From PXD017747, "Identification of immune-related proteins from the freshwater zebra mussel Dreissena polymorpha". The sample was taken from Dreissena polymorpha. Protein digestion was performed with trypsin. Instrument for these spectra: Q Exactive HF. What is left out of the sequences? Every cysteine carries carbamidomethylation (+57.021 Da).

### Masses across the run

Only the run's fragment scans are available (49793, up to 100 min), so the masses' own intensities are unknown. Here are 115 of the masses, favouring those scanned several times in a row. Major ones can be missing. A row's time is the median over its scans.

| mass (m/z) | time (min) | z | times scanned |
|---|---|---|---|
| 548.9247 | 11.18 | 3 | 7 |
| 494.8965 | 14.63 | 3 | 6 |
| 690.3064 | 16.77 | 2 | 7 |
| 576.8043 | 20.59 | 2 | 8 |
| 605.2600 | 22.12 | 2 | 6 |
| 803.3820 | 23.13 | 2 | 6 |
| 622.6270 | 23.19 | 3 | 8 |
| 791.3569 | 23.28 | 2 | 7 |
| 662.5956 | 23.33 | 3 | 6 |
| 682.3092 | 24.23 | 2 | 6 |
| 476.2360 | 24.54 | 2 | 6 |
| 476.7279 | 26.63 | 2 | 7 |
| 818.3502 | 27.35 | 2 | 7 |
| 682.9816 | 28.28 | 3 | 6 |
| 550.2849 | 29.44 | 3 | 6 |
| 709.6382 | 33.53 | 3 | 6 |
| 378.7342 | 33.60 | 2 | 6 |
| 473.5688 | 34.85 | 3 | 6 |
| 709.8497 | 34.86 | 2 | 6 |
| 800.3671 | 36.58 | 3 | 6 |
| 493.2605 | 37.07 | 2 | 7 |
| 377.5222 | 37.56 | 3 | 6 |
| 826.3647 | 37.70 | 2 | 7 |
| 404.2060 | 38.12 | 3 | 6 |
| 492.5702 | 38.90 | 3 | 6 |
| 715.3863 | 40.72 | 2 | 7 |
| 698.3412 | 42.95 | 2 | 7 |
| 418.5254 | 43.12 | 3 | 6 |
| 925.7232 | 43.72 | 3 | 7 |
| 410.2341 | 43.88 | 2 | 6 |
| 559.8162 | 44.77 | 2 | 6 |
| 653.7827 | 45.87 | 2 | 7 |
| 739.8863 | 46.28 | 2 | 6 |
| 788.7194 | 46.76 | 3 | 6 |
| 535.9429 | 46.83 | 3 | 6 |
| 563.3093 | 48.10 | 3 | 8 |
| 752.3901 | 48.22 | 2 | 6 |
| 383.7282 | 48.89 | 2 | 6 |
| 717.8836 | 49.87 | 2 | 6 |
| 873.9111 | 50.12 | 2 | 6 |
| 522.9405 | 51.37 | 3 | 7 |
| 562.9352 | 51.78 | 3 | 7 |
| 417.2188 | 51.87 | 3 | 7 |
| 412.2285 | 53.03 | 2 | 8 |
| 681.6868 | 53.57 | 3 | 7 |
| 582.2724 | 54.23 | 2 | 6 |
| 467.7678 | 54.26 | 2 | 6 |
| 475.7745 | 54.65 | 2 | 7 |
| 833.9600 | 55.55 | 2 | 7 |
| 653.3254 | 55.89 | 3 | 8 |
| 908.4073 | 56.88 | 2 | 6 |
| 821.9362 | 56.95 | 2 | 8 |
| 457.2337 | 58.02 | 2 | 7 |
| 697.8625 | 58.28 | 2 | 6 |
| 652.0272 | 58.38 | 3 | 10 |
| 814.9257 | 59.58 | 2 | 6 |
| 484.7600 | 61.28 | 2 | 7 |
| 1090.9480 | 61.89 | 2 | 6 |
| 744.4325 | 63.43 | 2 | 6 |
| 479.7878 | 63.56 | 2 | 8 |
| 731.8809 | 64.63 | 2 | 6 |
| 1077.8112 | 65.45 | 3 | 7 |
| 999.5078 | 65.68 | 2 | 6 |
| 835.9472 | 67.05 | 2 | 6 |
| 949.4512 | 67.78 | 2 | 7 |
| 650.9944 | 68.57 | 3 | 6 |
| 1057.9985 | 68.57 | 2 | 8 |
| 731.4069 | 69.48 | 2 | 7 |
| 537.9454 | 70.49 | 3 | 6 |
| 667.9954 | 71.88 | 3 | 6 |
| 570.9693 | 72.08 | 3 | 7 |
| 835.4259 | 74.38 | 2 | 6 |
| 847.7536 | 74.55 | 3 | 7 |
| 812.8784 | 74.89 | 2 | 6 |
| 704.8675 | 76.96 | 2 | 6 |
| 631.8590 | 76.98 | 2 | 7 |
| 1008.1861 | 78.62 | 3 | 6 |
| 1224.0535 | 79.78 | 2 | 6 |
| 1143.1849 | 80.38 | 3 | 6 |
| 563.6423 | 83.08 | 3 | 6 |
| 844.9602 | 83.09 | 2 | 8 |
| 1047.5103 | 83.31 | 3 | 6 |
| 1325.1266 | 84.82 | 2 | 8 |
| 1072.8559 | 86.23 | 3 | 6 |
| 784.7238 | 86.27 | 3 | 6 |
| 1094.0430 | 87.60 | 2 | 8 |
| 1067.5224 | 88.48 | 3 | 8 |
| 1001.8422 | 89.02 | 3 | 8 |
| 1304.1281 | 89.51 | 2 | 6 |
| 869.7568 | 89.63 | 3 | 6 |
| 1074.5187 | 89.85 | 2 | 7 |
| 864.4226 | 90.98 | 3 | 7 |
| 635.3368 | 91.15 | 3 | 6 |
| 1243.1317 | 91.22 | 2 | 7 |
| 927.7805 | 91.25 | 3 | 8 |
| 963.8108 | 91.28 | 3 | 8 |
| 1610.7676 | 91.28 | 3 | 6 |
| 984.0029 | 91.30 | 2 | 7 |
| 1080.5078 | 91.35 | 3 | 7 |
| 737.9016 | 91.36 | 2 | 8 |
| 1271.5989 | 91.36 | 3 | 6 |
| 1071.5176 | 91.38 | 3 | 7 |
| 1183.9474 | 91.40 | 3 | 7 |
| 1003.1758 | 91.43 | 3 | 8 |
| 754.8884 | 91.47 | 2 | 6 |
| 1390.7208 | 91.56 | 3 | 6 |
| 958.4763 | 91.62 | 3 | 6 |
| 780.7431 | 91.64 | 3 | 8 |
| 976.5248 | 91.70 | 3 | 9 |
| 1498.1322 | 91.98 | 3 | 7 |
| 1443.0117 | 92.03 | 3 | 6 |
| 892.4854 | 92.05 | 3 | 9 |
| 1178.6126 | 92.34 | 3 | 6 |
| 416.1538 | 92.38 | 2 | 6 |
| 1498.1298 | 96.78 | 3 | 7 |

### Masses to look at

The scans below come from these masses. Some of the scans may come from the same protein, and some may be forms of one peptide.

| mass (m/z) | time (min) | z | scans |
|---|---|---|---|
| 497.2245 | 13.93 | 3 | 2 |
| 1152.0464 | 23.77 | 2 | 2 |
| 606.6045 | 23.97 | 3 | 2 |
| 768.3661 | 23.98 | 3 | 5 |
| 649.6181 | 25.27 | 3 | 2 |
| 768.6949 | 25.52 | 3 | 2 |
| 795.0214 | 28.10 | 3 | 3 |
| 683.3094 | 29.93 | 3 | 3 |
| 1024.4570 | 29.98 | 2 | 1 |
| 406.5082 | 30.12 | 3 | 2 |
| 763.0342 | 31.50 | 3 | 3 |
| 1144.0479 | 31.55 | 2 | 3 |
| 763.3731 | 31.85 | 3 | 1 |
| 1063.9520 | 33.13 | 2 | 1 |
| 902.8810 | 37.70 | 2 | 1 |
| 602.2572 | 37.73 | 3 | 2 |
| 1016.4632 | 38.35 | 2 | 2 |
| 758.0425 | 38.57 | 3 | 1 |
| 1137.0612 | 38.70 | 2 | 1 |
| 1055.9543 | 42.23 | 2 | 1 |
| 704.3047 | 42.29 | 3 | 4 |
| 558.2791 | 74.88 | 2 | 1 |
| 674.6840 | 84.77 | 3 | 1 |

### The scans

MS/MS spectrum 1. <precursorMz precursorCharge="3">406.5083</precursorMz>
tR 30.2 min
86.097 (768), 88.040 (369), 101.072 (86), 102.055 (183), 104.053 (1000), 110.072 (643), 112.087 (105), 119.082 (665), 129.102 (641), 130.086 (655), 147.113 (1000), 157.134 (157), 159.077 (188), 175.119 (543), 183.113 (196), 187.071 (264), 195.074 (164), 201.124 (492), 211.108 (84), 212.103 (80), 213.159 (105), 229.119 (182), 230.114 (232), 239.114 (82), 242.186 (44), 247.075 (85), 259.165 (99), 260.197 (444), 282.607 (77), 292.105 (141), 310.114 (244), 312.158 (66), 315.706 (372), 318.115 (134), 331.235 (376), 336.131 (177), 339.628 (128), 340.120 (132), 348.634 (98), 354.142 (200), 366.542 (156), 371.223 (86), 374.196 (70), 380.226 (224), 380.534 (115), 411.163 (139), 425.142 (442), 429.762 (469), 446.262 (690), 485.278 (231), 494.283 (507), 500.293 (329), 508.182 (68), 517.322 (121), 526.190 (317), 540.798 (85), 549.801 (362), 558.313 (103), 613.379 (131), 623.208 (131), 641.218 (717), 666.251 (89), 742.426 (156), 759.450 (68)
Best hit: DTHGDDMDALK
Estimated confidence: almost certain, 99%
Ions assigned: 147.113 y1, 260.197 y2, 331.235 y3, 446.262 y4, 354.142 b3, 411.163 b4, 526.190 b5, 641.218 b6, 129.102 y1-H2O, 130.086 y1-NH3, 242.186 y2-H2O, 336.131 b3-H2O, 508.182 b5-H2O, 623.208 b6-H2O, 88.040 a1, 159.077 int DA-CO, 187.071 int DA, 239.114 int TH, 247.075 int DM, 310.114 int HGD, 425.142 int HGDD, 86.097 L/I immonium, 104.053 M immonium, 110.072 H immonium

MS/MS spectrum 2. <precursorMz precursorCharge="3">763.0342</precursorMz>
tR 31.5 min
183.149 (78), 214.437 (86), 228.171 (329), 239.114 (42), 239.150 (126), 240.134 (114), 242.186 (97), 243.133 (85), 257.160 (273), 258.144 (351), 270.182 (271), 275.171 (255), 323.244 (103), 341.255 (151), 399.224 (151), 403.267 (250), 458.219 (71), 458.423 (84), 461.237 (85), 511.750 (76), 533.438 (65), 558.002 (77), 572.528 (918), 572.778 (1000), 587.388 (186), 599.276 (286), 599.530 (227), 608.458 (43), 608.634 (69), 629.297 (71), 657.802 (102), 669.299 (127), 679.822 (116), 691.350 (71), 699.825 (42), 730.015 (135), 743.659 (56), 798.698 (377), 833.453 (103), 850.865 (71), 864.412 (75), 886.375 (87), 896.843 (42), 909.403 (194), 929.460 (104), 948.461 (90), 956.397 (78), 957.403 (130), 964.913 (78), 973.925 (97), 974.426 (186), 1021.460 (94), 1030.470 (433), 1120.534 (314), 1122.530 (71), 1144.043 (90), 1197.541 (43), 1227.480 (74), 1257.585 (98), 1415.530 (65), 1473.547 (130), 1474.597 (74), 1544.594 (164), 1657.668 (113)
Best hit: VKLESQEDTHGDDMDALKQK
Estimated confidence: almost certain, 99%
Ions assigned: 275.171 y2, 403.267 y3, 587.388 y5, 833.453 y7, 1120.534 y10, 1257.585 y11, 629.297 y11++, 679.822 y12++, 909.403 y16++, 973.925 y17++, 1030.470 y18++, 730.015 y19+++, 228.171 b2, 341.255 b3, 929.460 b8, 850.865 b15++, 886.375 b16++, 257.160 y2-H2O, 258.144 y2-NH3, 964.913 y17-H2O++, 1021.460 y18-H2O++, 323.244 b3-H2O, 1144.043 p++, 974.426 y17++ isotope

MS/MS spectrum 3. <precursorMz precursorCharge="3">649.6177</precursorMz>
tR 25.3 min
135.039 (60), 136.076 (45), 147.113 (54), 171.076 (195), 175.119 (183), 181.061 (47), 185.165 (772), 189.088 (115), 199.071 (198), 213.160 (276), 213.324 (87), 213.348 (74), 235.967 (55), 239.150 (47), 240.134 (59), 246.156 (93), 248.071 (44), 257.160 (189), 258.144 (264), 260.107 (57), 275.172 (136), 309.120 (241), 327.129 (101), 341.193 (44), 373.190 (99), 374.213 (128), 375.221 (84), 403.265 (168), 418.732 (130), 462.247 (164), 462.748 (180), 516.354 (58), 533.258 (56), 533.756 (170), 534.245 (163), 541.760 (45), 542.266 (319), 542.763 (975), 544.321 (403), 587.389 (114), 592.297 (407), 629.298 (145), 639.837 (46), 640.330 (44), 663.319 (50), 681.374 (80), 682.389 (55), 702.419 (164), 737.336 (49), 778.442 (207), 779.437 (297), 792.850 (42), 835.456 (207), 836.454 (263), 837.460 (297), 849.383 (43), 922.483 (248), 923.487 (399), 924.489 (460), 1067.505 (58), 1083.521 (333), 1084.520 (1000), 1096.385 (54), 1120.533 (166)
Against scan 2, the neutral mass is about 340.25 Da lighter. Shared peaks include that scan's y2, y3, y5, y10 and y11++.
Best hit: ESQEDTHGDDMDALKQK
Estimated confidence: almost certain, 99%
Ions assigned: 147.113 y1, 275.172 y2, 403.265 y3, 516.354 y4, 587.389 y5, 702.419 y6, 1120.533 y10, 629.298 y11++, 737.336 y13++, 257.160 y2-H2O, 258.144 y2-NH3, 792.850 y14-H2O++, 199.071 b2-H2O, 327.129 b3-H2O, 1096.385 b10-H2O, 189.088 a2

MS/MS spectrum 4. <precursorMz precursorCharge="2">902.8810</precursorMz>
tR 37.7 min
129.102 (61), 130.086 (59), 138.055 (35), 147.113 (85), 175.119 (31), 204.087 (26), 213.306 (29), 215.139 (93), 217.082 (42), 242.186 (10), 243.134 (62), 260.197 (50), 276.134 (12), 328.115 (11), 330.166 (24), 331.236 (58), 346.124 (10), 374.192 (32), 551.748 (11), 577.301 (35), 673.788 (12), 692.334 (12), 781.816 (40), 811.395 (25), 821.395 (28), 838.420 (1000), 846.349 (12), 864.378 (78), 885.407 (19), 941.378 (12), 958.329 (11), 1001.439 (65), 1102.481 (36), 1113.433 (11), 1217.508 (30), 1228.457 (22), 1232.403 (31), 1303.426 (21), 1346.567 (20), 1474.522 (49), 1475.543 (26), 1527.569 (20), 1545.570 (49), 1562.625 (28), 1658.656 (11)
Against scan 1, this peptide measures about 587.24 Da heavier. Recurring here: scan 1's y1, y2 and y3. Moved by the same mass: scan 1's b3 to 941.378 (b8 here), b5 to 1113.433 (b10 here), b6 to 1228.457 (b11 here).
Best hit: LESQ[+0.9840]EDTHGDDMDALK
Estimated confidence: almost certain, 99%
Ions assigned: 147.113 y1, 260.197 y2, 331.236 y3, 577.301 y5, 692.334 y6, 864.378 y8, 1001.439 y9, 1102.481 y10, 551.748 y10++, 1217.508 y11, 1346.567 y12, 673.788 y12++, 1562.625 y14, 781.816 y14++, 846.349 y15++, 243.134 b2, 330.166 b3, 941.378 b8, 1113.433 b10, 1228.457 b11, 1474.522 b13, 1545.570 b14, 1658.656 b15, 129.102 y1-H2O, 130.086 y1-NH3, 242.186 y2-H2O, 1527.569 b14-H2O, 215.139 a2, 217.082 int ES, 328.115 int ESQ[+0.9840]-H2O, 346.124 int ESQ[+0.9840]

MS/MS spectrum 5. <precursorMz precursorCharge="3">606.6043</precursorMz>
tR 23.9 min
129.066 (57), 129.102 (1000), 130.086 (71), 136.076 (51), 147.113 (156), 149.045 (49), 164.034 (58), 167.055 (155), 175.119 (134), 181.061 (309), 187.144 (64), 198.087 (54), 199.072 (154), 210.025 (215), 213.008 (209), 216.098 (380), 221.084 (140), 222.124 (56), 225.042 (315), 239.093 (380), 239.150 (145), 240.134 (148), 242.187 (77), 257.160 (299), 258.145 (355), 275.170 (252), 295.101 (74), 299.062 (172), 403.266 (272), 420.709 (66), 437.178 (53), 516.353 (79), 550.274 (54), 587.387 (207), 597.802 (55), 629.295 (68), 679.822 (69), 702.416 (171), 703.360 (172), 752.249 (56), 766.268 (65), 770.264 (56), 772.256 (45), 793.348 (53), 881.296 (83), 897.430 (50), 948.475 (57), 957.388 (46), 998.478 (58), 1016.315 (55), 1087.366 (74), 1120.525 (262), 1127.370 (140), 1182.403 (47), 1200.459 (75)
Against scan 3, the neutral mass is about 129.04 Da lighter. Recurring here: that scan's y1, y2, y3, y4, y5, y6, y10 and y11++.
Best hit: SQEDTHGDDMDALKQK
Estimated confidence: almost certain, 99%
Ions assigned: 147.113 y1, 275.170 y2, 403.266 y3, 516.353 y4, 587.387 y5, 702.416 y6, 948.475 y8, 1120.525 y10, 629.295 y11++, 679.822 y12++, 216.098 b2, 129.102 y1-H2O, 130.086 y1-NH3, 257.160 y2-H2O, 258.145 y2-NH3, 793.348 y14-NH3++, 198.087 b2-H2O, 199.072 b2-NH3

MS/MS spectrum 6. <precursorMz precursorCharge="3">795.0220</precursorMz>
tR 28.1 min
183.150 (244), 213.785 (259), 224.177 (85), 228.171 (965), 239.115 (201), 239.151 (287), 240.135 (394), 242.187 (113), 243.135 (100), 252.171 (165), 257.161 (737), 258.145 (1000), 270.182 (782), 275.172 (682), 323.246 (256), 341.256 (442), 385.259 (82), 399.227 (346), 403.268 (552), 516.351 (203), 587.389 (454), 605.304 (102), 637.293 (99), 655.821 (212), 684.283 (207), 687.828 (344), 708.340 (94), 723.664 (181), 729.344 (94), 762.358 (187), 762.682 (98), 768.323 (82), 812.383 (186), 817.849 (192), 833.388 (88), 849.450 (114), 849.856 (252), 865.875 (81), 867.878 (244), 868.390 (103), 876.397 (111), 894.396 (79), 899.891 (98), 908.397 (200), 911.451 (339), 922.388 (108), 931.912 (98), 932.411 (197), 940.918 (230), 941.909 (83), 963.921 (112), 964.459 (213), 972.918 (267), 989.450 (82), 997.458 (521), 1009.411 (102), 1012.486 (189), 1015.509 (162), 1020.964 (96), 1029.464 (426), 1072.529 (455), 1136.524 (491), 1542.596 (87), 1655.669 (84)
Relative to scan 2, the neutral mass is about 95.96 Da heavier. The peaks in common include that scan's b2, b3, y2, y3 and y5.
Best hit: VKLES[+79.9663]QEDTHGDDM[+15.9949]DALKQK
Estimated confidence: highly likely, 90%
Ions assigned: 275.172 y2, 403.268 y3, 516.351 y4, 587.389 y5, 849.450 y7, 1136.524 y10, 687.828 y12++, 228.171 b2, 341.256 b3, 637.293 b5, 894.396 b7, 1009.411 b8, 257.161 y2-H2O, 258.145 y2-NH3, 385.259 y3-H2O, 1015.509 y9-CH4SO, 1072.529 y10-CH4SO, 655.821 y12-CH4SO++, 908.397 y16-H3PO4++, 972.918 y17-H3PO4++, 1029.464 y18-H3PO4++, 323.246 b3-H2O, 876.397 b7-H2O, 911.451 b8-H3PO4, 1012.486 b9-H3PO4, 849.856 b15-H3PO4++, 941.909 b17-H3PO4++, 762.358 p-H3PO4+++, 239.115 int TH, 242.187 int KL, 243.135 int LE

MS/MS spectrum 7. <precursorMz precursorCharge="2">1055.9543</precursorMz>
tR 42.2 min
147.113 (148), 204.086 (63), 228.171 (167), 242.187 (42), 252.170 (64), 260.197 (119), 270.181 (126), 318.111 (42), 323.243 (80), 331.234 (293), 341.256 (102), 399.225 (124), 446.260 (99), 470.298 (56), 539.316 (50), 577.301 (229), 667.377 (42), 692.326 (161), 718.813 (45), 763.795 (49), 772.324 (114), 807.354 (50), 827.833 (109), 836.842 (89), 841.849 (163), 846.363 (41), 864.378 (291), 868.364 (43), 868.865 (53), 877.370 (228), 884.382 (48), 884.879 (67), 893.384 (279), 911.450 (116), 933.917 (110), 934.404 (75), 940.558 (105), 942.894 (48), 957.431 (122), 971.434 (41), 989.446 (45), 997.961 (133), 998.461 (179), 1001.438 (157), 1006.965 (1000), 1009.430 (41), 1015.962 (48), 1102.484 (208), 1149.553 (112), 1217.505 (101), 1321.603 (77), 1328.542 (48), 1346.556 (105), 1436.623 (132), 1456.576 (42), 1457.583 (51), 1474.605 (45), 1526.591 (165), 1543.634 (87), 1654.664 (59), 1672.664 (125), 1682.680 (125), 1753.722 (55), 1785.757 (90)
Relative to scan 6, the neutral mass is about 272.15 Da lighter. The peaks in common include that scan's b2, b3 and b8. Moved by the same mass: scan 6's y7 to 577.301 (y5 here), y10 to 864.378 (y8 here).
Best hit: VKLES[+79.9663]QEDTHGDDMDALK
Estimated confidence: almost certain, 99%
Ions assigned: 147.113 y1, 260.197 y2, 331.234 y3, 446.260 y4, 577.301 y5, 692.326 y6, 807.354 y7, 864.378 y8, 1001.438 y9, 1102.484 y10, 1217.505 y11, 1346.556 y12, 1474.605 y13, 228.171 b2, 341.256 b3, 470.298 b4, 1009.430 b8, 242.187 y2-H2O, 846.363 y8-H2O, 1328.542 y12-H2O, 1457.583 y13-NH3, 1543.634 y14-H3PO4, 772.324 y14-H3PO4++, 1672.664 y15-H3PO4, 836.842 y15-H3PO4++, 1785.757 y16-H3PO4, 893.384 y16-H3PO4++, 957.431 y17-H3PO4++, 323.243 b3-H2O, 539.316 b5-H3PO4, 667.377 b6-H3PO4, 877.370 b7-NH3, 911.450 b8-H3PO4, 1149.553 b10-H3PO4, 1321.603 b12-H3PO4, 1436.623 b13-H3PO4, 718.813 b13-H3PO4++, 1682.680 b15-H3PO4, 841.849 b15-H3PO4++, 1753.722 b16-H3PO4, 933.917 b17-H3PO4++, 1006.965 p-H3PO4++, 318.111 int MDA

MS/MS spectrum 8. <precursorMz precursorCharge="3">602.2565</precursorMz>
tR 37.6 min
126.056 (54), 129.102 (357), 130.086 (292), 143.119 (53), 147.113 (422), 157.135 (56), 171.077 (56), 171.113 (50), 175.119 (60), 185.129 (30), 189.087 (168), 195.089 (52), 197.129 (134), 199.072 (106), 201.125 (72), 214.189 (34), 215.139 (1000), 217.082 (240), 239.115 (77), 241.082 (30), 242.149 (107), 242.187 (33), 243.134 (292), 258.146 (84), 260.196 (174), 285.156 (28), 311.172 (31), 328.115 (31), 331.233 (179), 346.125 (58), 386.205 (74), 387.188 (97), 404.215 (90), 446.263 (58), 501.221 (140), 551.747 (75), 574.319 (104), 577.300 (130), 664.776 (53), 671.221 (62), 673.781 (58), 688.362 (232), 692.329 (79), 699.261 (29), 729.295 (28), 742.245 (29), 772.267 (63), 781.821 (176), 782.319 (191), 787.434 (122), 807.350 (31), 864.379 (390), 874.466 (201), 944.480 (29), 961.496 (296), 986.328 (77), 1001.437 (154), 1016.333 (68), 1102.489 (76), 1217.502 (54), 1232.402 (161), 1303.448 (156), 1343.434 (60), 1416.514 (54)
Same neutral mass as scan 4, in a different charge state and at about the same time. Shared peaks include that scan's y6, y8, y9, y10, y10++, y11, y12++ and y14++.
Best hit: LESQ[+0.9840]EDTHGDDMDALK
Estimated confidence: almost certain, 98%
Ions assigned: 147.113 y1, 260.196 y2, 331.233 y3, 446.263 y4, 577.300 y5, 692.329 y6, 807.350 y7, 864.379 y8, 1001.437 y9, 501.221 y9++, 1102.489 y10, 551.747 y10++, 1217.502 y11, 673.781 y12++, 781.821 y14++, 243.134 b2, 129.102 y1-H2O, 130.086 y1-NH3, 242.187 y2-H2O, 664.776 y12-H2O++, 729.295 y13-H2O++, 215.139 a2, 157.135 int AL-CO, 185.129 int AL, 189.087 int ES-CO, 195.089 int HG, 199.072 int ES-H2O, 217.082 int ES, 239.115 int TH, 328.115 int ESQ[+0.9840]-H2O, 346.125 int ESQ[+0.9840], 782.319 y14++ isotope

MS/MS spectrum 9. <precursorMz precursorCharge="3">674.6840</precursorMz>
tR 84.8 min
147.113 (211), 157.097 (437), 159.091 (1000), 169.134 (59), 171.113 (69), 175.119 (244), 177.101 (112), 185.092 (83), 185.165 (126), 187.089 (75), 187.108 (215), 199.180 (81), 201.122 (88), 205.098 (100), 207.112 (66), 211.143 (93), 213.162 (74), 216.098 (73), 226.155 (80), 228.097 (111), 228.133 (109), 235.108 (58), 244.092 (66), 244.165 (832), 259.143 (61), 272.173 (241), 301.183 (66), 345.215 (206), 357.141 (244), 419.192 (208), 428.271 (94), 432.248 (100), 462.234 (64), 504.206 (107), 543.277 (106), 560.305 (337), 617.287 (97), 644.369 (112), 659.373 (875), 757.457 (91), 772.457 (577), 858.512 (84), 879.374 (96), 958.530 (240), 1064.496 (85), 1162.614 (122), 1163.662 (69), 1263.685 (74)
Best hit: GVVGFDPSTGFWLVQSTPK
Estimated confidence: almost certain, 99%
Ions assigned: 147.113 y1, 244.165 y2, 345.215 y3, 432.248 y4, 560.305 y5, 659.373 y6, 772.457 y7, 958.530 y8, 1162.614 y10, 1263.685 y11, 157.097 b2, 1064.496 b11, 226.155 y2-H2O, 543.277 y5-NH3, 177.101 int GF-CO, 185.092 int PS, 185.165 int LV-CO, 205.098 int GF, 213.162 int LV, 216.098 int QS, 228.133 int VQ, 419.192 int VGFD, 159.091 W immonium

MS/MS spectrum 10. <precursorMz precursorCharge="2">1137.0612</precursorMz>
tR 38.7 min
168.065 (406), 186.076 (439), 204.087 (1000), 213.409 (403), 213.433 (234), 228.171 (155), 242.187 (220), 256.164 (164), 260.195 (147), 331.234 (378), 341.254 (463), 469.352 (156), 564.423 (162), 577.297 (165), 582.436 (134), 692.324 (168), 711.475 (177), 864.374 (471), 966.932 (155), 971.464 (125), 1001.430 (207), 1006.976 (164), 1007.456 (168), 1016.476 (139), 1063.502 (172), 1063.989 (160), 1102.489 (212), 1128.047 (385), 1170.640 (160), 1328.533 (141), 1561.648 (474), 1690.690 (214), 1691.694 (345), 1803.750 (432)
Best hit: IKVKLESQEDTHGDDMDALK isolated at M+1
Estimated confidence: almost certain, 99%
Ions assigned: 260.195 y2, 331.234 y3, 577.297 y5, 692.324 y6, 864.374 y8, 1001.430 y9, 1102.489 y10, 1561.648 y14, 1690.690 y15, 1803.750 y16, 242.187 b2, 341.254 b3, 469.352 b4, 582.436 b5, 711.475 b6, 1170.640 b10, 971.464 b17++, 1006.976 b18++, 1063.502 b19++, 1328.533 y12-H2O, 1007.456 y18-NH3++, 564.423 b5-H2O, 1128.047 p-NH3++, 228.171 int KV, 1691.694 y15 isotope

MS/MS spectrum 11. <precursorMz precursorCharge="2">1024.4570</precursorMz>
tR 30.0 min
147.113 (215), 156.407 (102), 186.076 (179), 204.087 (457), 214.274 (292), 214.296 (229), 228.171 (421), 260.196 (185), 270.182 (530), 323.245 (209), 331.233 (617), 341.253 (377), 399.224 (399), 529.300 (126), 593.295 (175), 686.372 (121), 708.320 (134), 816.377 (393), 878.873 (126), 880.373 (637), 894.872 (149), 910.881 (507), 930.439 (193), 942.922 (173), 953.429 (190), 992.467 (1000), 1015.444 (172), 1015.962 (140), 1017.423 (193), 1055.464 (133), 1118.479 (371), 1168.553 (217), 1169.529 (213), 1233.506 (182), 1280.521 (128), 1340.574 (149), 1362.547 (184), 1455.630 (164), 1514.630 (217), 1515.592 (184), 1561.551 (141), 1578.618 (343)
Against scan 8, this peptide measures about 243.15 Da heavier. The peaks in common include scan 8's y1, y2 and y3.
Best hit: VKLESQ[+0.9840]EDTHGDDM[+15.9949]DALK
Estimated confidence: almost certain, 98%
Ions assigned: 147.113 y1, 260.196 y2, 331.233 y3, 593.295 y5, 708.320 y6, 880.373 y8, 1017.423 y9, 1118.479 y10, 1233.506 y11, 1362.547 y12, 1578.618 y14, 910.881 y16++, 228.171 b2, 341.253 b3, 686.372 b6, 930.439 b8, 1168.553 b10, 1340.574 b12, 1455.630 b13, 894.872 b16++, 529.300 y5-CH4SO, 816.377 y8-CH4SO, 953.429 y9-CH4SO, 1514.630 y14-CH4SO, 878.873 y16-CH4SO++, 323.245 b3-H2O, 992.467 p-CH4SO++, 1015.444 p-H2O++, 1015.962 p-NH3++

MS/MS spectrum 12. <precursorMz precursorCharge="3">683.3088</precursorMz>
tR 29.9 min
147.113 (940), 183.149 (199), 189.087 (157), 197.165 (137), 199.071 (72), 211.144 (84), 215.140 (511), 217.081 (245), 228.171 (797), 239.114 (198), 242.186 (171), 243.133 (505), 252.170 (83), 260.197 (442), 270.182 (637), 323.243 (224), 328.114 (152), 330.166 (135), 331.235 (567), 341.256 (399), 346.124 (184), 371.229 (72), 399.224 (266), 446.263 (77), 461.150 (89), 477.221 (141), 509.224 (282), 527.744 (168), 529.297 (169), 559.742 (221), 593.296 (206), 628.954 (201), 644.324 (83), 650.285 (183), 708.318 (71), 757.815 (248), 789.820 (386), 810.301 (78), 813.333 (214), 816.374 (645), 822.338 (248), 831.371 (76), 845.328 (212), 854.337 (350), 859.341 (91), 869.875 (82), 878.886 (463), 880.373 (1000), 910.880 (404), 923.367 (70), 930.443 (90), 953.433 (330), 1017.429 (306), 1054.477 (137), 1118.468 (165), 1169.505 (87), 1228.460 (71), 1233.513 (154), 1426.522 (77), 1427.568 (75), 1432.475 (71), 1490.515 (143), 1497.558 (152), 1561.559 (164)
Same neutral mass as scan 11, in a different charge state and at about the same time. Recurring here: scan 11's y3, y5, y6, y8, y9, y10, y11 and y16++.
Best hit: VKLESQ[+0.9840]EDTHGDDM[+15.9949]DALK
Estimated confidence: highly likely, 95%
Ions assigned: 147.113 y1, 260.197 y2, 331.235 y3, 446.263 y4, 593.296 y5, 708.318 y6, 880.373 y8, 1017.429 y9, 509.224 y9++, 1118.468 y10, 559.742 y10++, 1233.513 y11, 789.820 y14++, 854.337 y15++, 910.880 y16++, 650.285 y17+++, 228.171 b2, 341.256 b3, 930.443 b8, 859.341 b15++, 242.186 y2-H2O, 529.297 y5-CH4SO, 644.324 y6-CH4SO, 816.374 y8-CH4SO, 953.433 y9-CH4SO, 477.221 y9-CH4SO++, 1054.477 y10-CH4SO, 527.744 y10-CH4SO++, 1169.505 y11-CH4SO, 757.815 y14-CH4SO++, 822.338 y15-CH4SO++, 845.328 y15-H2O++, 878.886 y16-CH4SO++, 211.144 b2-NH3, 323.243 b3-H2O, 189.087 int ES-CO, 199.071 int ES-H2O, 215.140 int LE-CO, 217.081 int ES, 239.114 int TH, 243.133 int LE, 328.114 int ESQ[+0.9840]-H2O, 330.166 int LES, 346.124 int ESQ[+0.9840], 371.229 int KLE, 461.150 int SQ[+0.9840]ED

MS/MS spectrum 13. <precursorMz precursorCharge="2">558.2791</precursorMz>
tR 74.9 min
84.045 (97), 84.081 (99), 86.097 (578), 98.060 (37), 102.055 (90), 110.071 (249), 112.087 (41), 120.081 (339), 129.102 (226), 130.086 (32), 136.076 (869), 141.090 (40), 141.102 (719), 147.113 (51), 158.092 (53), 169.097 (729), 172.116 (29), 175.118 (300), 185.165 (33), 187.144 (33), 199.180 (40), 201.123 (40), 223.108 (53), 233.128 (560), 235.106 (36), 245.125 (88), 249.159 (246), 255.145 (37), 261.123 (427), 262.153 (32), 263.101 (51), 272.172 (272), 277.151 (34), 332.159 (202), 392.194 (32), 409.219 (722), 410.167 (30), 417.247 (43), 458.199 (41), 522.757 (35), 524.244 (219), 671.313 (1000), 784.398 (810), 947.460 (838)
Best hit: APYIFDFSR
Estimated confidence: more likely than not, 75%
Ions assigned: 175.118 y1, 262.153 y2, 409.219 y3, 524.244 y4, 671.313 y5, 784.398 y6, 947.460 y7, 522.757 y8++, 169.097 b2, 332.159 b3, 158.092 y1-NH3, 245.125 y2-NH3, 392.194 y3-NH3, 141.102 a2, 233.128 int PY-CO, 235.106 int FS, 261.123 int PY, 263.101 int FD, 410.167 int FDF, 86.097 L/I immonium, 112.087 R-NH3 immonium, 120.081 F immonium, 136.076 Y immonium

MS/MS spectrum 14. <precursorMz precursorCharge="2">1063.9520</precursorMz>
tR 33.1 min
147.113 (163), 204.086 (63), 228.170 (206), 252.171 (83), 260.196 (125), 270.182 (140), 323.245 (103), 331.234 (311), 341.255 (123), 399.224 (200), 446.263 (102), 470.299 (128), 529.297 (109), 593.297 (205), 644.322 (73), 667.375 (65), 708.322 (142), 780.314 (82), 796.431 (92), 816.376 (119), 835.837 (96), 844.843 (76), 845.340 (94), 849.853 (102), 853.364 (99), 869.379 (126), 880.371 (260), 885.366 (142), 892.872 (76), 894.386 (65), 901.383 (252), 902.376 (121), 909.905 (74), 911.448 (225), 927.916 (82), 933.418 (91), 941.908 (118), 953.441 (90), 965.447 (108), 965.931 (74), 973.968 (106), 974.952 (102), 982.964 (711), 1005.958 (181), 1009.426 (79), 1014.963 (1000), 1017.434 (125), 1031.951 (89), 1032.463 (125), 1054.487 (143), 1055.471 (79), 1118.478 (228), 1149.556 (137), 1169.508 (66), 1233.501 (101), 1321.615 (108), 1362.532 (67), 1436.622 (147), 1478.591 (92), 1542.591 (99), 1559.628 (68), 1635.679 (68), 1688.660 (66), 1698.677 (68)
Against scan 7, the neutral mass is about 16.00 Da heavier. Shared peaks include that scan's b2, b3, b4, b8, y1, y2, y3 and y4. Shifted by that mass: scan 7's y5 to 593.297, y6 to 708.322, y8 to 880.371, y9 to 1017.434, y10 to 1118.478.
Best hit: VKLES[+79.9663]QEDTHGDDM[+15.9949]DALK
Estimated confidence: highly likely, 95%
Ions assigned: 147.113 y1, 260.196 y2, 331.234 y3, 446.263 y4, 593.297 y5, 708.322 y6, 880.371 y8, 1017.434 y9, 1118.478 y10, 1233.501 y11, 1362.532 y12, 228.170 b2, 341.255 b3, 470.299 b4, 894.386 b7, 1009.426 b8, 529.297 y5-CH4SO, 644.322 y6-CH4SO, 816.376 y8-CH4SO, 1169.508 y11-CH4SO, 1559.628 y14-H3PO4, 780.314 y14-H3PO4++, 1688.660 y15-H3PO4, 844.843 y15-H3PO4++, 901.383 y16-H3PO4++, 323.245 b3-H2O, 667.375 b6-H3PO4, 796.431 b7-H3PO4, 911.448 b8-H3PO4, 1149.556 b10-H3PO4, 1321.615 b12-H3PO4, 1436.622 b13-H3PO4, 1698.677 b15-H3PO4, 849.853 b15-H3PO4++, 885.366 b16-H3PO4++, 941.908 b17-H3PO4++, 1014.963 p-H3PO4++, 1031.951 p-CH4SO++, 845.340 y15-H3PO4++ isotope

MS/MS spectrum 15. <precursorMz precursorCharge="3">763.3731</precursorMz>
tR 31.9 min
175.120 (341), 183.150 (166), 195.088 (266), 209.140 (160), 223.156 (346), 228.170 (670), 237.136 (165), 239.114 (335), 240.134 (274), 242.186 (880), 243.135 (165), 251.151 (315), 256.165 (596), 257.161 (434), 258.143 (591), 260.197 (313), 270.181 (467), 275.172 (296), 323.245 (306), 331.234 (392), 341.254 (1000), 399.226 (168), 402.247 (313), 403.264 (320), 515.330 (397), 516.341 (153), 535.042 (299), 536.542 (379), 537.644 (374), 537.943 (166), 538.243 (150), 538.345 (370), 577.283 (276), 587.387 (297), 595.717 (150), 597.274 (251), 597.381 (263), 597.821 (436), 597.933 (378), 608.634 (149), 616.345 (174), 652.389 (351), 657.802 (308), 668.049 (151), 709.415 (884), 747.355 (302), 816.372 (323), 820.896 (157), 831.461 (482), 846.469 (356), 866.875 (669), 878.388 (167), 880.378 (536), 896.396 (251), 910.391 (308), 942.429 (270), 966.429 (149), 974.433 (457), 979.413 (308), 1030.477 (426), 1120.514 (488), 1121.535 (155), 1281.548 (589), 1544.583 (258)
Best hit: VKLESQEDTHGDDMDALKQK isolated at M+1
Estimated confidence: more likely than not, 65%
Lower-ranked matches: IKVKLESQEDTHGDDM[+15.9949]DALK (less likely, 25%)
The fragments do not clearly separate these candidates.
Ions assigned (best match): 275.172 y2, 403.264 y3, 516.341 y4, 587.387 y5, 1120.514 y10, 1030.477 y18++, 228.170 b2, 341.254 b3, 257.161 y2-H2O, 258.143 y2-NH3, 323.245 b3-H2O

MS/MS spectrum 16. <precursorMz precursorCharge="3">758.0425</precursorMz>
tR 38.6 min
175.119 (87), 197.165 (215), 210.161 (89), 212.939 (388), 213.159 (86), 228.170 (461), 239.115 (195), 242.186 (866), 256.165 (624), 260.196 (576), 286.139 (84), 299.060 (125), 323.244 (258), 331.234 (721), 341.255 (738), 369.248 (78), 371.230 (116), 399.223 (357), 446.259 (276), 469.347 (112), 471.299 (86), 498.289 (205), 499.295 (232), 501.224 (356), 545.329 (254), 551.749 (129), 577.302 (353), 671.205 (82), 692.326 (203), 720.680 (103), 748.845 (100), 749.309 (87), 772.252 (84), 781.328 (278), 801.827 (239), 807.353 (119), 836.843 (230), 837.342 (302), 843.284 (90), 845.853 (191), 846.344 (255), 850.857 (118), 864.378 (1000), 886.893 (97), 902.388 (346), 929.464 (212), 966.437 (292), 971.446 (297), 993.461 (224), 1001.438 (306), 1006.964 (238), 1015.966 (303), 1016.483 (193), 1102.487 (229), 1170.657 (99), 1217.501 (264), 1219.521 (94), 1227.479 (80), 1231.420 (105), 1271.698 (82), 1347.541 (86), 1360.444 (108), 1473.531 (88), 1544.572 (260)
Relative to scan 1, this peptide measures about 1054.60 Da heavier. Recurring here: that scan's y2, y3 and y4.
Best hit: IKVKLESQEDTHGDDMDALK
Estimated confidence: almost certain, 99%
Ions assigned: 260.196 y2, 331.234 y3, 446.259 y4, 577.302 y5, 692.326 y6, 807.353 y7, 864.378 y8, 1001.438 y9, 501.224 y9++, 1102.487 y10, 551.749 y10++, 1217.501 y11, 781.328 y14++, 845.853 y15++, 902.388 y16++, 966.437 y17++, 1015.966 y18++, 242.186 b2, 341.255 b3, 469.347 b4, 1170.657 b10, 1271.698 b11, 971.446 b17++, 1006.964 b18++, 836.843 y15-H2O++, 837.342 y15-NH3++, 323.244 b3-H2O, 228.170 int KV, 239.115 int TH, 371.230 int KLE

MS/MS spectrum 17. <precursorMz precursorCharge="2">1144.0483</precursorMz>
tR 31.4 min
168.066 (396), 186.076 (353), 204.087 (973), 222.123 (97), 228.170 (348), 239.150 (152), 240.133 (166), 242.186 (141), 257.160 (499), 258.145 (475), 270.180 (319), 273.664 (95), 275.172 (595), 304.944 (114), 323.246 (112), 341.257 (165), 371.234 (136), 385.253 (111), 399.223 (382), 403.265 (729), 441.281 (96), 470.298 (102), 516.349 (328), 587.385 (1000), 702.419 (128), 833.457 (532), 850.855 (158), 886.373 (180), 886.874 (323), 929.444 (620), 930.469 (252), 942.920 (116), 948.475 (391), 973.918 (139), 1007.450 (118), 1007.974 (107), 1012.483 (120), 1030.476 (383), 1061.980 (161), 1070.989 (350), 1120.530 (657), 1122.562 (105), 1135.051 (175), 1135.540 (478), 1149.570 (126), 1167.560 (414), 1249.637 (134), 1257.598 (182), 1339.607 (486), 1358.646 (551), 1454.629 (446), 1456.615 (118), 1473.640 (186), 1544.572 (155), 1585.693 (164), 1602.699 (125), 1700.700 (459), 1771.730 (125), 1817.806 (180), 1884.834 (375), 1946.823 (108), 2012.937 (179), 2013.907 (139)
The same neutral mass as scan 2, at another charge and at about the same time. Shared peaks include that scan's y2, y3, y5, y7, y10, y11, y17++ and y18++.
Best hit: VKLESQEDTHGDDMDALKQK
Estimated confidence: almost certain, 99%
Ions assigned: 275.172 y2, 403.265 y3, 516.349 y4, 587.385 y5, 702.419 y6, 833.457 y7, 948.475 y8, 1120.530 y10, 1257.598 y11, 1358.646 y12, 1473.640 y13, 1602.699 y14, 1817.806 y16, 1946.823 y17, 973.918 y17++, 1030.476 y18++, 228.170 b2, 341.257 b3, 470.298 b4, 929.444 b8, 1167.560 b10, 1339.607 b12, 1454.629 b13, 1585.693 b14, 1700.700 b15, 850.855 b15++, 1771.730 b16, 886.373 b16++, 1884.834 b17, 942.920 b17++, 2012.937 b18, 1070.989 b19++, 257.160 y2-H2O, 258.145 y2-NH3, 385.253 y3-H2O, 930.469 y8-H2O, 1456.615 y13-NH3, 323.246 b3-H2O, 1012.483 b9-H2O, 1149.570 b10-H2O, 1061.980 b19-H2O++, 1135.051 p-H2O++, 1135.540 p-NH3++, 242.186 int KL, 441.281 int ALKQ, 886.874 b16++ isotope

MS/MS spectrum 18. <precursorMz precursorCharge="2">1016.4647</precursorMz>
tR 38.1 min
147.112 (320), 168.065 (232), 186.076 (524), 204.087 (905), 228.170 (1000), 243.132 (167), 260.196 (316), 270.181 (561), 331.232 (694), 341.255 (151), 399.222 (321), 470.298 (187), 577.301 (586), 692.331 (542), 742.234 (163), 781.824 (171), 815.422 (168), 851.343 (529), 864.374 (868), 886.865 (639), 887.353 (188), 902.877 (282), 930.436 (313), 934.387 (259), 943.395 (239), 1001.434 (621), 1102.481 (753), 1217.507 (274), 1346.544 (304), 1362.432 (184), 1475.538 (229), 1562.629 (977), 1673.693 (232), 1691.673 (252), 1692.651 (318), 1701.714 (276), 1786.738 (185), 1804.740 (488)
Against scan 11, the neutral mass is about 15.98 Da lighter. Recurring here: scan 11's b2, b3, b8, y1, y2 and y3. Shifted by that mass, divided by the ion's charge: scan 11's b16++ to 886.865, y5 to 577.301, y6 to 692.331, y8 to 864.374, y9 to 1001.434.
Best hit: VKLESQ[+0.9840]EDTHGDDMDALK
Estimated confidence: highly likely, 95%
Ions assigned: 147.112 y1, 260.196 y2, 331.232 y3, 577.301 y5, 692.331 y6, 864.374 y8, 1001.434 y9, 1102.481 y10, 1217.507 y11, 1346.544 y12, 1562.629 y14, 781.824 y14++, 1691.673 y15, 1804.740 y16, 902.877 y16++, 228.170 b2, 341.255 b3, 470.298 b4, 815.422 b7, 930.436 b8, 1701.714 b15, 851.343 b15++, 886.865 b16++, 943.395 b17++, 1786.738 y16-H2O, 934.387 b17-H2O++, 1673.693 a15, 243.132 int LE

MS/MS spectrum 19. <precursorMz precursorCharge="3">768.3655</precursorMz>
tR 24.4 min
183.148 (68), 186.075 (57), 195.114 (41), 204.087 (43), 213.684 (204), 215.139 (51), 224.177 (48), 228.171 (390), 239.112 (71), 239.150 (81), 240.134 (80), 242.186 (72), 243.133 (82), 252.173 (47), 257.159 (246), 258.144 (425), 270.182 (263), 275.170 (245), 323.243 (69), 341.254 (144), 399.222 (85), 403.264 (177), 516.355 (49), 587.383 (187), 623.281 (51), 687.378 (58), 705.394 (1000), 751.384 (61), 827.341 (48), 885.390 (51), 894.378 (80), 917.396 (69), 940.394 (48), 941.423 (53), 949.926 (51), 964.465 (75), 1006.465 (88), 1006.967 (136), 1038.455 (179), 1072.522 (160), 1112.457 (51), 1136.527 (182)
Against scan 17, this peptide measures about 15.99 Da heavier. Shared peaks include that scan's b2, b3, y2, y3, y4 and y5. Moved by the same mass, divided by the ion's charge: scan 17's b16++ to 894.378, y8 to 964.465, y10 to 1136.527, y18++ to 1038.455.
Best hit: VKLESQEDTHGDDM[+15.9949]DALKQK
Estimated confidence: highly likely, 90%
Ions assigned: 275.170 y2, 403.264 y3, 516.355 y4, 587.383 y5, 964.465 y8, 1136.527 y10, 917.396 y16++, 1038.455 y18++, 228.171 b2, 341.254 b3, 894.378 b16++, 257.159 y2-H2O, 258.144 y2-NH3, 1072.522 y10-CH4SO, 323.243 b3-H2O, 1006.465 b18-NH3++, 215.139 int LE-CO, 239.112 int TH, 242.186 int KL, 243.133 int LE, 1006.967 b18-NH3++ isotope

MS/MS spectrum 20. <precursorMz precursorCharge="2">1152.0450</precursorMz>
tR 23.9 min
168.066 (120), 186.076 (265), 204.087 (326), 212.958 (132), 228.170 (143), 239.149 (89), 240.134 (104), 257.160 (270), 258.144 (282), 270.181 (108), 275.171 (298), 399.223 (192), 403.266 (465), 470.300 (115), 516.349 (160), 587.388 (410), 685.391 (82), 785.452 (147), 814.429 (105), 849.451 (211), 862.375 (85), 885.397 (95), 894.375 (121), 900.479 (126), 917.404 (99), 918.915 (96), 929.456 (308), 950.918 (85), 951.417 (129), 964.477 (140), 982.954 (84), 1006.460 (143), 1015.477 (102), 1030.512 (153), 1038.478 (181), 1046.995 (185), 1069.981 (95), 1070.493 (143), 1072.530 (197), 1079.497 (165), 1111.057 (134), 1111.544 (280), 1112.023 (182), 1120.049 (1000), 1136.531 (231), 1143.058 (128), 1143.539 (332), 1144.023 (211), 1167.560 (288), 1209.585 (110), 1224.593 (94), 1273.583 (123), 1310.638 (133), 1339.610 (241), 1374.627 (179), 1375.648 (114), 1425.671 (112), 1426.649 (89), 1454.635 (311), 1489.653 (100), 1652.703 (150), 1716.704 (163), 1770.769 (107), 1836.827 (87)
The same neutral mass as scan 19, in a different charge state. Shared peaks include scan 19's y2, y3, y4, y5, y8, y10, y16++ and y18++.
Best hit: VKLESQEDTHGDDM[+15.9949]DALKQK
Estimated confidence: almost certain, 99%
Ions assigned: 275.171 y2, 403.266 y3, 516.349 y4, 587.388 y5, 849.451 y7, 964.477 y8, 1079.497 y9, 1136.531 y10, 1273.583 y11, 1374.627 y12, 1489.653 y13, 917.404 y16++, 1038.478 y18++, 228.170 b2, 470.300 b4, 685.391 b6, 814.429 b7, 929.456 b8, 1030.512 b9, 1167.560 b10, 1224.593 b11, 1339.610 b12, 1454.635 b13, 1716.704 b15, 894.375 b16++, 950.918 b17++, 257.160 y2-H2O, 258.144 y2-NH3, 785.452 y7-CH4SO, 900.479 y8-CH4SO, 1072.530 y10-CH4SO, 1209.585 y11-CH4SO, 1310.638 y12-CH4SO, 885.397 y16-CH4SO++, 1652.703 b15-CH4SO, 1836.827 b17-CH4SO, 1006.460 b18-NH3++, 1069.981 b19-H2O++, 1070.493 b19-NH3++, 1426.649 a13, 1120.049 p-CH4SO++, 1143.058 p-H2O++, 1143.539 p-NH3++, 951.417 b17++ isotope

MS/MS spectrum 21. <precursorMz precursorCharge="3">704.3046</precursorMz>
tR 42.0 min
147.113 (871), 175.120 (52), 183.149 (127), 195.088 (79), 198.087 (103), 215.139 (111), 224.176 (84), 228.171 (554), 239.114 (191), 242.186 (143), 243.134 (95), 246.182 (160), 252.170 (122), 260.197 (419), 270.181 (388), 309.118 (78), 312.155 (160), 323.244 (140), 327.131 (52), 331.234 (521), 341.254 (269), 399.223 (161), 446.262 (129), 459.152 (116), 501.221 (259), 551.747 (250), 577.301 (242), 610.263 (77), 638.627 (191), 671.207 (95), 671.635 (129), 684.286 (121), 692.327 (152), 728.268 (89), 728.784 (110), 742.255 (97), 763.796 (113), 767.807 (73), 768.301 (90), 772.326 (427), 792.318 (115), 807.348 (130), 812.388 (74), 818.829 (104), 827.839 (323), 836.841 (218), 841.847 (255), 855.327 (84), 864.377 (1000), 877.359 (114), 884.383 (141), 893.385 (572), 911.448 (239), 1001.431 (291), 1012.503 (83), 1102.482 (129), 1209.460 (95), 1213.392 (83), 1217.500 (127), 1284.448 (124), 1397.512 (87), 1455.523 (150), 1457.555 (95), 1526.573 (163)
The same neutral mass as scan 7, in a different charge state and at about the same time. Recurring here: that scan's y4, y5, y6, y7, y8, y9, y10 and y11.
Best hit: VKLES[+79.9663]QEDTHGDDMDALK
Estimated confidence: highly likely, 95%
Ions assigned: 147.113 y1, 260.197 y2, 331.234 y3, 446.262 y4, 577.301 y5, 692.327 y6, 807.348 y7, 864.377 y8, 1001.431 y9, 501.221 y9++, 1102.482 y10, 551.747 y10++, 1217.500 y11, 228.171 b2, 341.254 b3, 767.807 b13++, 242.186 y2-H2O, 772.326 y14-H3PO4++, 836.841 y15-H3PO4++, 893.385 y16-H3PO4++, 323.244 b3-H2O, 911.448 b8-H3PO4, 1012.503 b9-H3PO4, 841.847 b15-H3PO4++, 195.088 int HG, 215.139 int LE-CO, 239.114 int TH, 243.134 int LE

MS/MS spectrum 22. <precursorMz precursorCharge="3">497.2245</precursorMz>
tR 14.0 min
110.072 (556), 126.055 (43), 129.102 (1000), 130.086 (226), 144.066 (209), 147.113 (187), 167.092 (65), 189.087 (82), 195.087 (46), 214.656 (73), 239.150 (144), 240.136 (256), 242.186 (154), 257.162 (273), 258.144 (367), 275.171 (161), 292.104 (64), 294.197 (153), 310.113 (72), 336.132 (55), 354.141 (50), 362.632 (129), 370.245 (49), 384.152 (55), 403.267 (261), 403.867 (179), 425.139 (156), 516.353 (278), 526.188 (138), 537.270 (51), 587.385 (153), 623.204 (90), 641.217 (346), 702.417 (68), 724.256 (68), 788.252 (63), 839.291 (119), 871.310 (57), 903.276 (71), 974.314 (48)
Against scan 19, this peptide measures about 813.42 Da lighter. The peaks in common include scan 19's y2, y3, y4 and y5.
Best hit: DTHGDDM[+15.9949]DALKQK
Estimated confidence: almost certain, 99%
Ions assigned: 147.113 y1, 275.171 y2, 403.267 y3, 516.353 y4, 587.385 y5, 294.197 y5++, 702.417 y6, 354.141 b3, 526.188 b5, 641.217 b6, 788.252 b7, 903.276 b8, 974.314 b9, 129.102 y1-H2O, 130.086 y1-NH3, 257.162 y2-H2O, 258.144 y2-NH3, 336.132 b3-H2O, 623.204 b6-H2O, 724.256 b7-CH4SO, 189.087 a2, 167.092 int HG-CO, 195.087 int HG, 242.186 int LK, 310.113 int HGD, 370.245 int LKQ, 425.139 int HGDD, 110.072 H immonium

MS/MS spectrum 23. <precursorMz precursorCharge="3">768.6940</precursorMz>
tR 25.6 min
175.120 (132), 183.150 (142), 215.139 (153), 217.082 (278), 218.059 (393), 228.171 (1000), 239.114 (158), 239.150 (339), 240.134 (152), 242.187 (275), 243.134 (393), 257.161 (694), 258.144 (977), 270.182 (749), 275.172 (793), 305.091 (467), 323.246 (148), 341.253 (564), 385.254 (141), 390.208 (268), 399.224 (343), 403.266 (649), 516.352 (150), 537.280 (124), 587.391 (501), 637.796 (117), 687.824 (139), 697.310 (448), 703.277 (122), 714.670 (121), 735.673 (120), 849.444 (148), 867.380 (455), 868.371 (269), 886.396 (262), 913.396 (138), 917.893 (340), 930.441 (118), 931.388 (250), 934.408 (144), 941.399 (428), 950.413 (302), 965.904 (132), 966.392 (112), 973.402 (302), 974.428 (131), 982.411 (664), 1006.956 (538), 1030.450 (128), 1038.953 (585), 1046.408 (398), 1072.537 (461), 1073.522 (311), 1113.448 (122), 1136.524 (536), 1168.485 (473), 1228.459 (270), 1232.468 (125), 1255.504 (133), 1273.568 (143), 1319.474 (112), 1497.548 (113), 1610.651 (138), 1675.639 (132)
Relative to scan 20, this peptide measures about 0.98 Da heavier. Recurring here: that scan's b2, y2, y3, y4, y5, y7, y10 and y11. Shifted by that mass, divided by the ion's charge: that scan's b8 to 930.441, y16++ to 917.893, y18++ to 1038.953.
Best hit: VKLESQ[+0.9840]EDTHGDDM[+15.9949]DALKQK
Estimated confidence: highly likely, 95%
Ions assigned: 275.172 y2, 403.266 y3, 516.352 y4, 587.391 y5, 849.444 y7, 1136.524 y10, 1273.568 y11, 687.824 y12++, 917.893 y16++, 982.411 y17++, 1038.953 y18++, 735.673 y19+++, 228.171 b2, 341.253 b3, 930.441 b8, 257.161 y2-H2O, 258.144 y2-NH3, 385.254 y3-H2O, 950.413 y17-CH4SO++, 973.402 y17-H2O++, 1006.956 y18-CH4SO++, 1030.450 y18-NH3++, 323.246 b3-H2O, 215.139 int LE-CO, 217.082 int ES, 239.114 int TH, 242.187 int KL, 243.134 int LE

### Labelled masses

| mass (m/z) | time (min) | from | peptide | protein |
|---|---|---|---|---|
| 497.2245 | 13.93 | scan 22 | DTHGDDM[+15.9949]DALKQK | Superoxide dismutase copper/zinc binding domain-containing protein (A0A9D4JL19) |
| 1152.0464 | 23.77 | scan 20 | VKLESQEDTHGDDM[+15.9949]DALKQK | Superoxide dismutase copper/zinc binding domain-containing protein (A0A9D4JL19) |
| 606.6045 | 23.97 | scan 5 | SQEDTHGDDMDALKQK | Superoxide dismutase copper/zinc binding domain-containing protein (A0A9D4JL19) |
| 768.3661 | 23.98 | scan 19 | VKLESQEDTHGDDM[+15.9949]DALKQK | Superoxide dismutase copper/zinc binding domain-containing protein (A0A9D4JL19) |
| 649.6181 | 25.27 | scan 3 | ESQEDTHGDDMDALKQK | Superoxide dismutase copper/zinc binding domain-containing protein (A0A9D4JL19) |
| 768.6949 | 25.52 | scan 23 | VKLESQ[+0.9840]EDTHGDDM[+15.9949]DALKQK | Superoxide dismutase copper/zinc binding domain-containing protein (A0A9D4JL19) |
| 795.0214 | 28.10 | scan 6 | VKLES[+79.9663]QEDTHGDDM[+15.9949]DALKQK | Superoxide dismutase copper/zinc binding domain-containing protein (A0A9D4JL19) |
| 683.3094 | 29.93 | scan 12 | VKLESQ[+0.9840]EDTHGDDM[+15.9949]DALK | Superoxide dismutase copper/zinc binding domain-containing protein (A0A9D4JL19) |
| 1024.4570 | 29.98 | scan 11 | VKLESQ[+0.9840]EDTHGDDM[+15.9949]DALK | Superoxide dismutase copper/zinc binding domain-containing protein (A0A9D4JL19) |
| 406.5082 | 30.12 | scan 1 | DTHGDDMDALK | Superoxide dismutase copper/zinc binding domain-containing protein (A0A9D4JL19) |
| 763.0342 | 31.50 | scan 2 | VKLESQEDTHGDDMDALKQK | Superoxide dismutase copper/zinc binding domain-containing protein (A0A9D4JL19) |
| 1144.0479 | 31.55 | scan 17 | VKLESQEDTHGDDMDALKQK | Superoxide dismutase copper/zinc binding domain-containing protein (A0A9D4JL19) |
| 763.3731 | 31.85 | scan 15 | VKLESQEDTHGDDMDALKQK isolated at M+1 (uncertain) | Superoxide dismutase copper/zinc binding domain-containing protein (A0A9D4JL19), if the peptide is right |
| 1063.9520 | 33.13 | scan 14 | VKLES[+79.9663]QEDTHGDDM[+15.9949]DALK | Superoxide dismutase copper/zinc binding domain-containing protein (A0A9D4JL19) |
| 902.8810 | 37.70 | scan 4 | LESQ[+0.9840]EDTHGDDMDALK | Superoxide dismutase copper/zinc binding domain-containing protein (A0A9D4JL19) |
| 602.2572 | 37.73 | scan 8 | LESQ[+0.9840]EDTHGDDMDALK | Superoxide dismutase copper/zinc binding domain-containing protein (A0A9D4JL19) |
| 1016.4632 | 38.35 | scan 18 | VKLESQ[+0.9840]EDTHGDDMDALK | Superoxide dismutase copper/zinc binding domain-containing protein (A0A9D4JL19) |
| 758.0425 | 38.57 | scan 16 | IKVKLESQEDTHGDDMDALK | Superoxide dismutase copper/zinc binding domain-containing protein (A0A9D4JL19) |
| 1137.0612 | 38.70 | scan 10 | IKVKLESQEDTHGDDMDALK isolated at M+1 | Superoxide dismutase copper/zinc binding domain-containing protein (A0A9D4JL19) |
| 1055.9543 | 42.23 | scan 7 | VKLES[+79.9663]QEDTHGDDMDALK | Superoxide dismutase copper/zinc binding domain-containing protein (A0A9D4JL19) |
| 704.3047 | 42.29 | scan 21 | VKLES[+79.9663]QEDTHGDDMDALK | Superoxide dismutase copper/zinc binding domain-containing protein (A0A9D4JL19) |
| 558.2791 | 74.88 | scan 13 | APYIFDFSR (uncertain) | - |
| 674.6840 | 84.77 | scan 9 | GVVGFDPSTGFWLVQSTPK | Uncharacterized protein (A0A9D4F4T3) |

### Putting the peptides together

- Scans 1, 2, 3, 4, 5, 6, 7, 8, 10, 11, 12, 14, 16, 17, 18, 19, 20, 21, 22 and 23: 8 peptides of Superoxide dismutase copper/zinc binding domain-containing protein (DPMN_117744, A0A9D4JL19). These scans cover residues 34-55 of its 268 residues. Scan 15 may belong here too.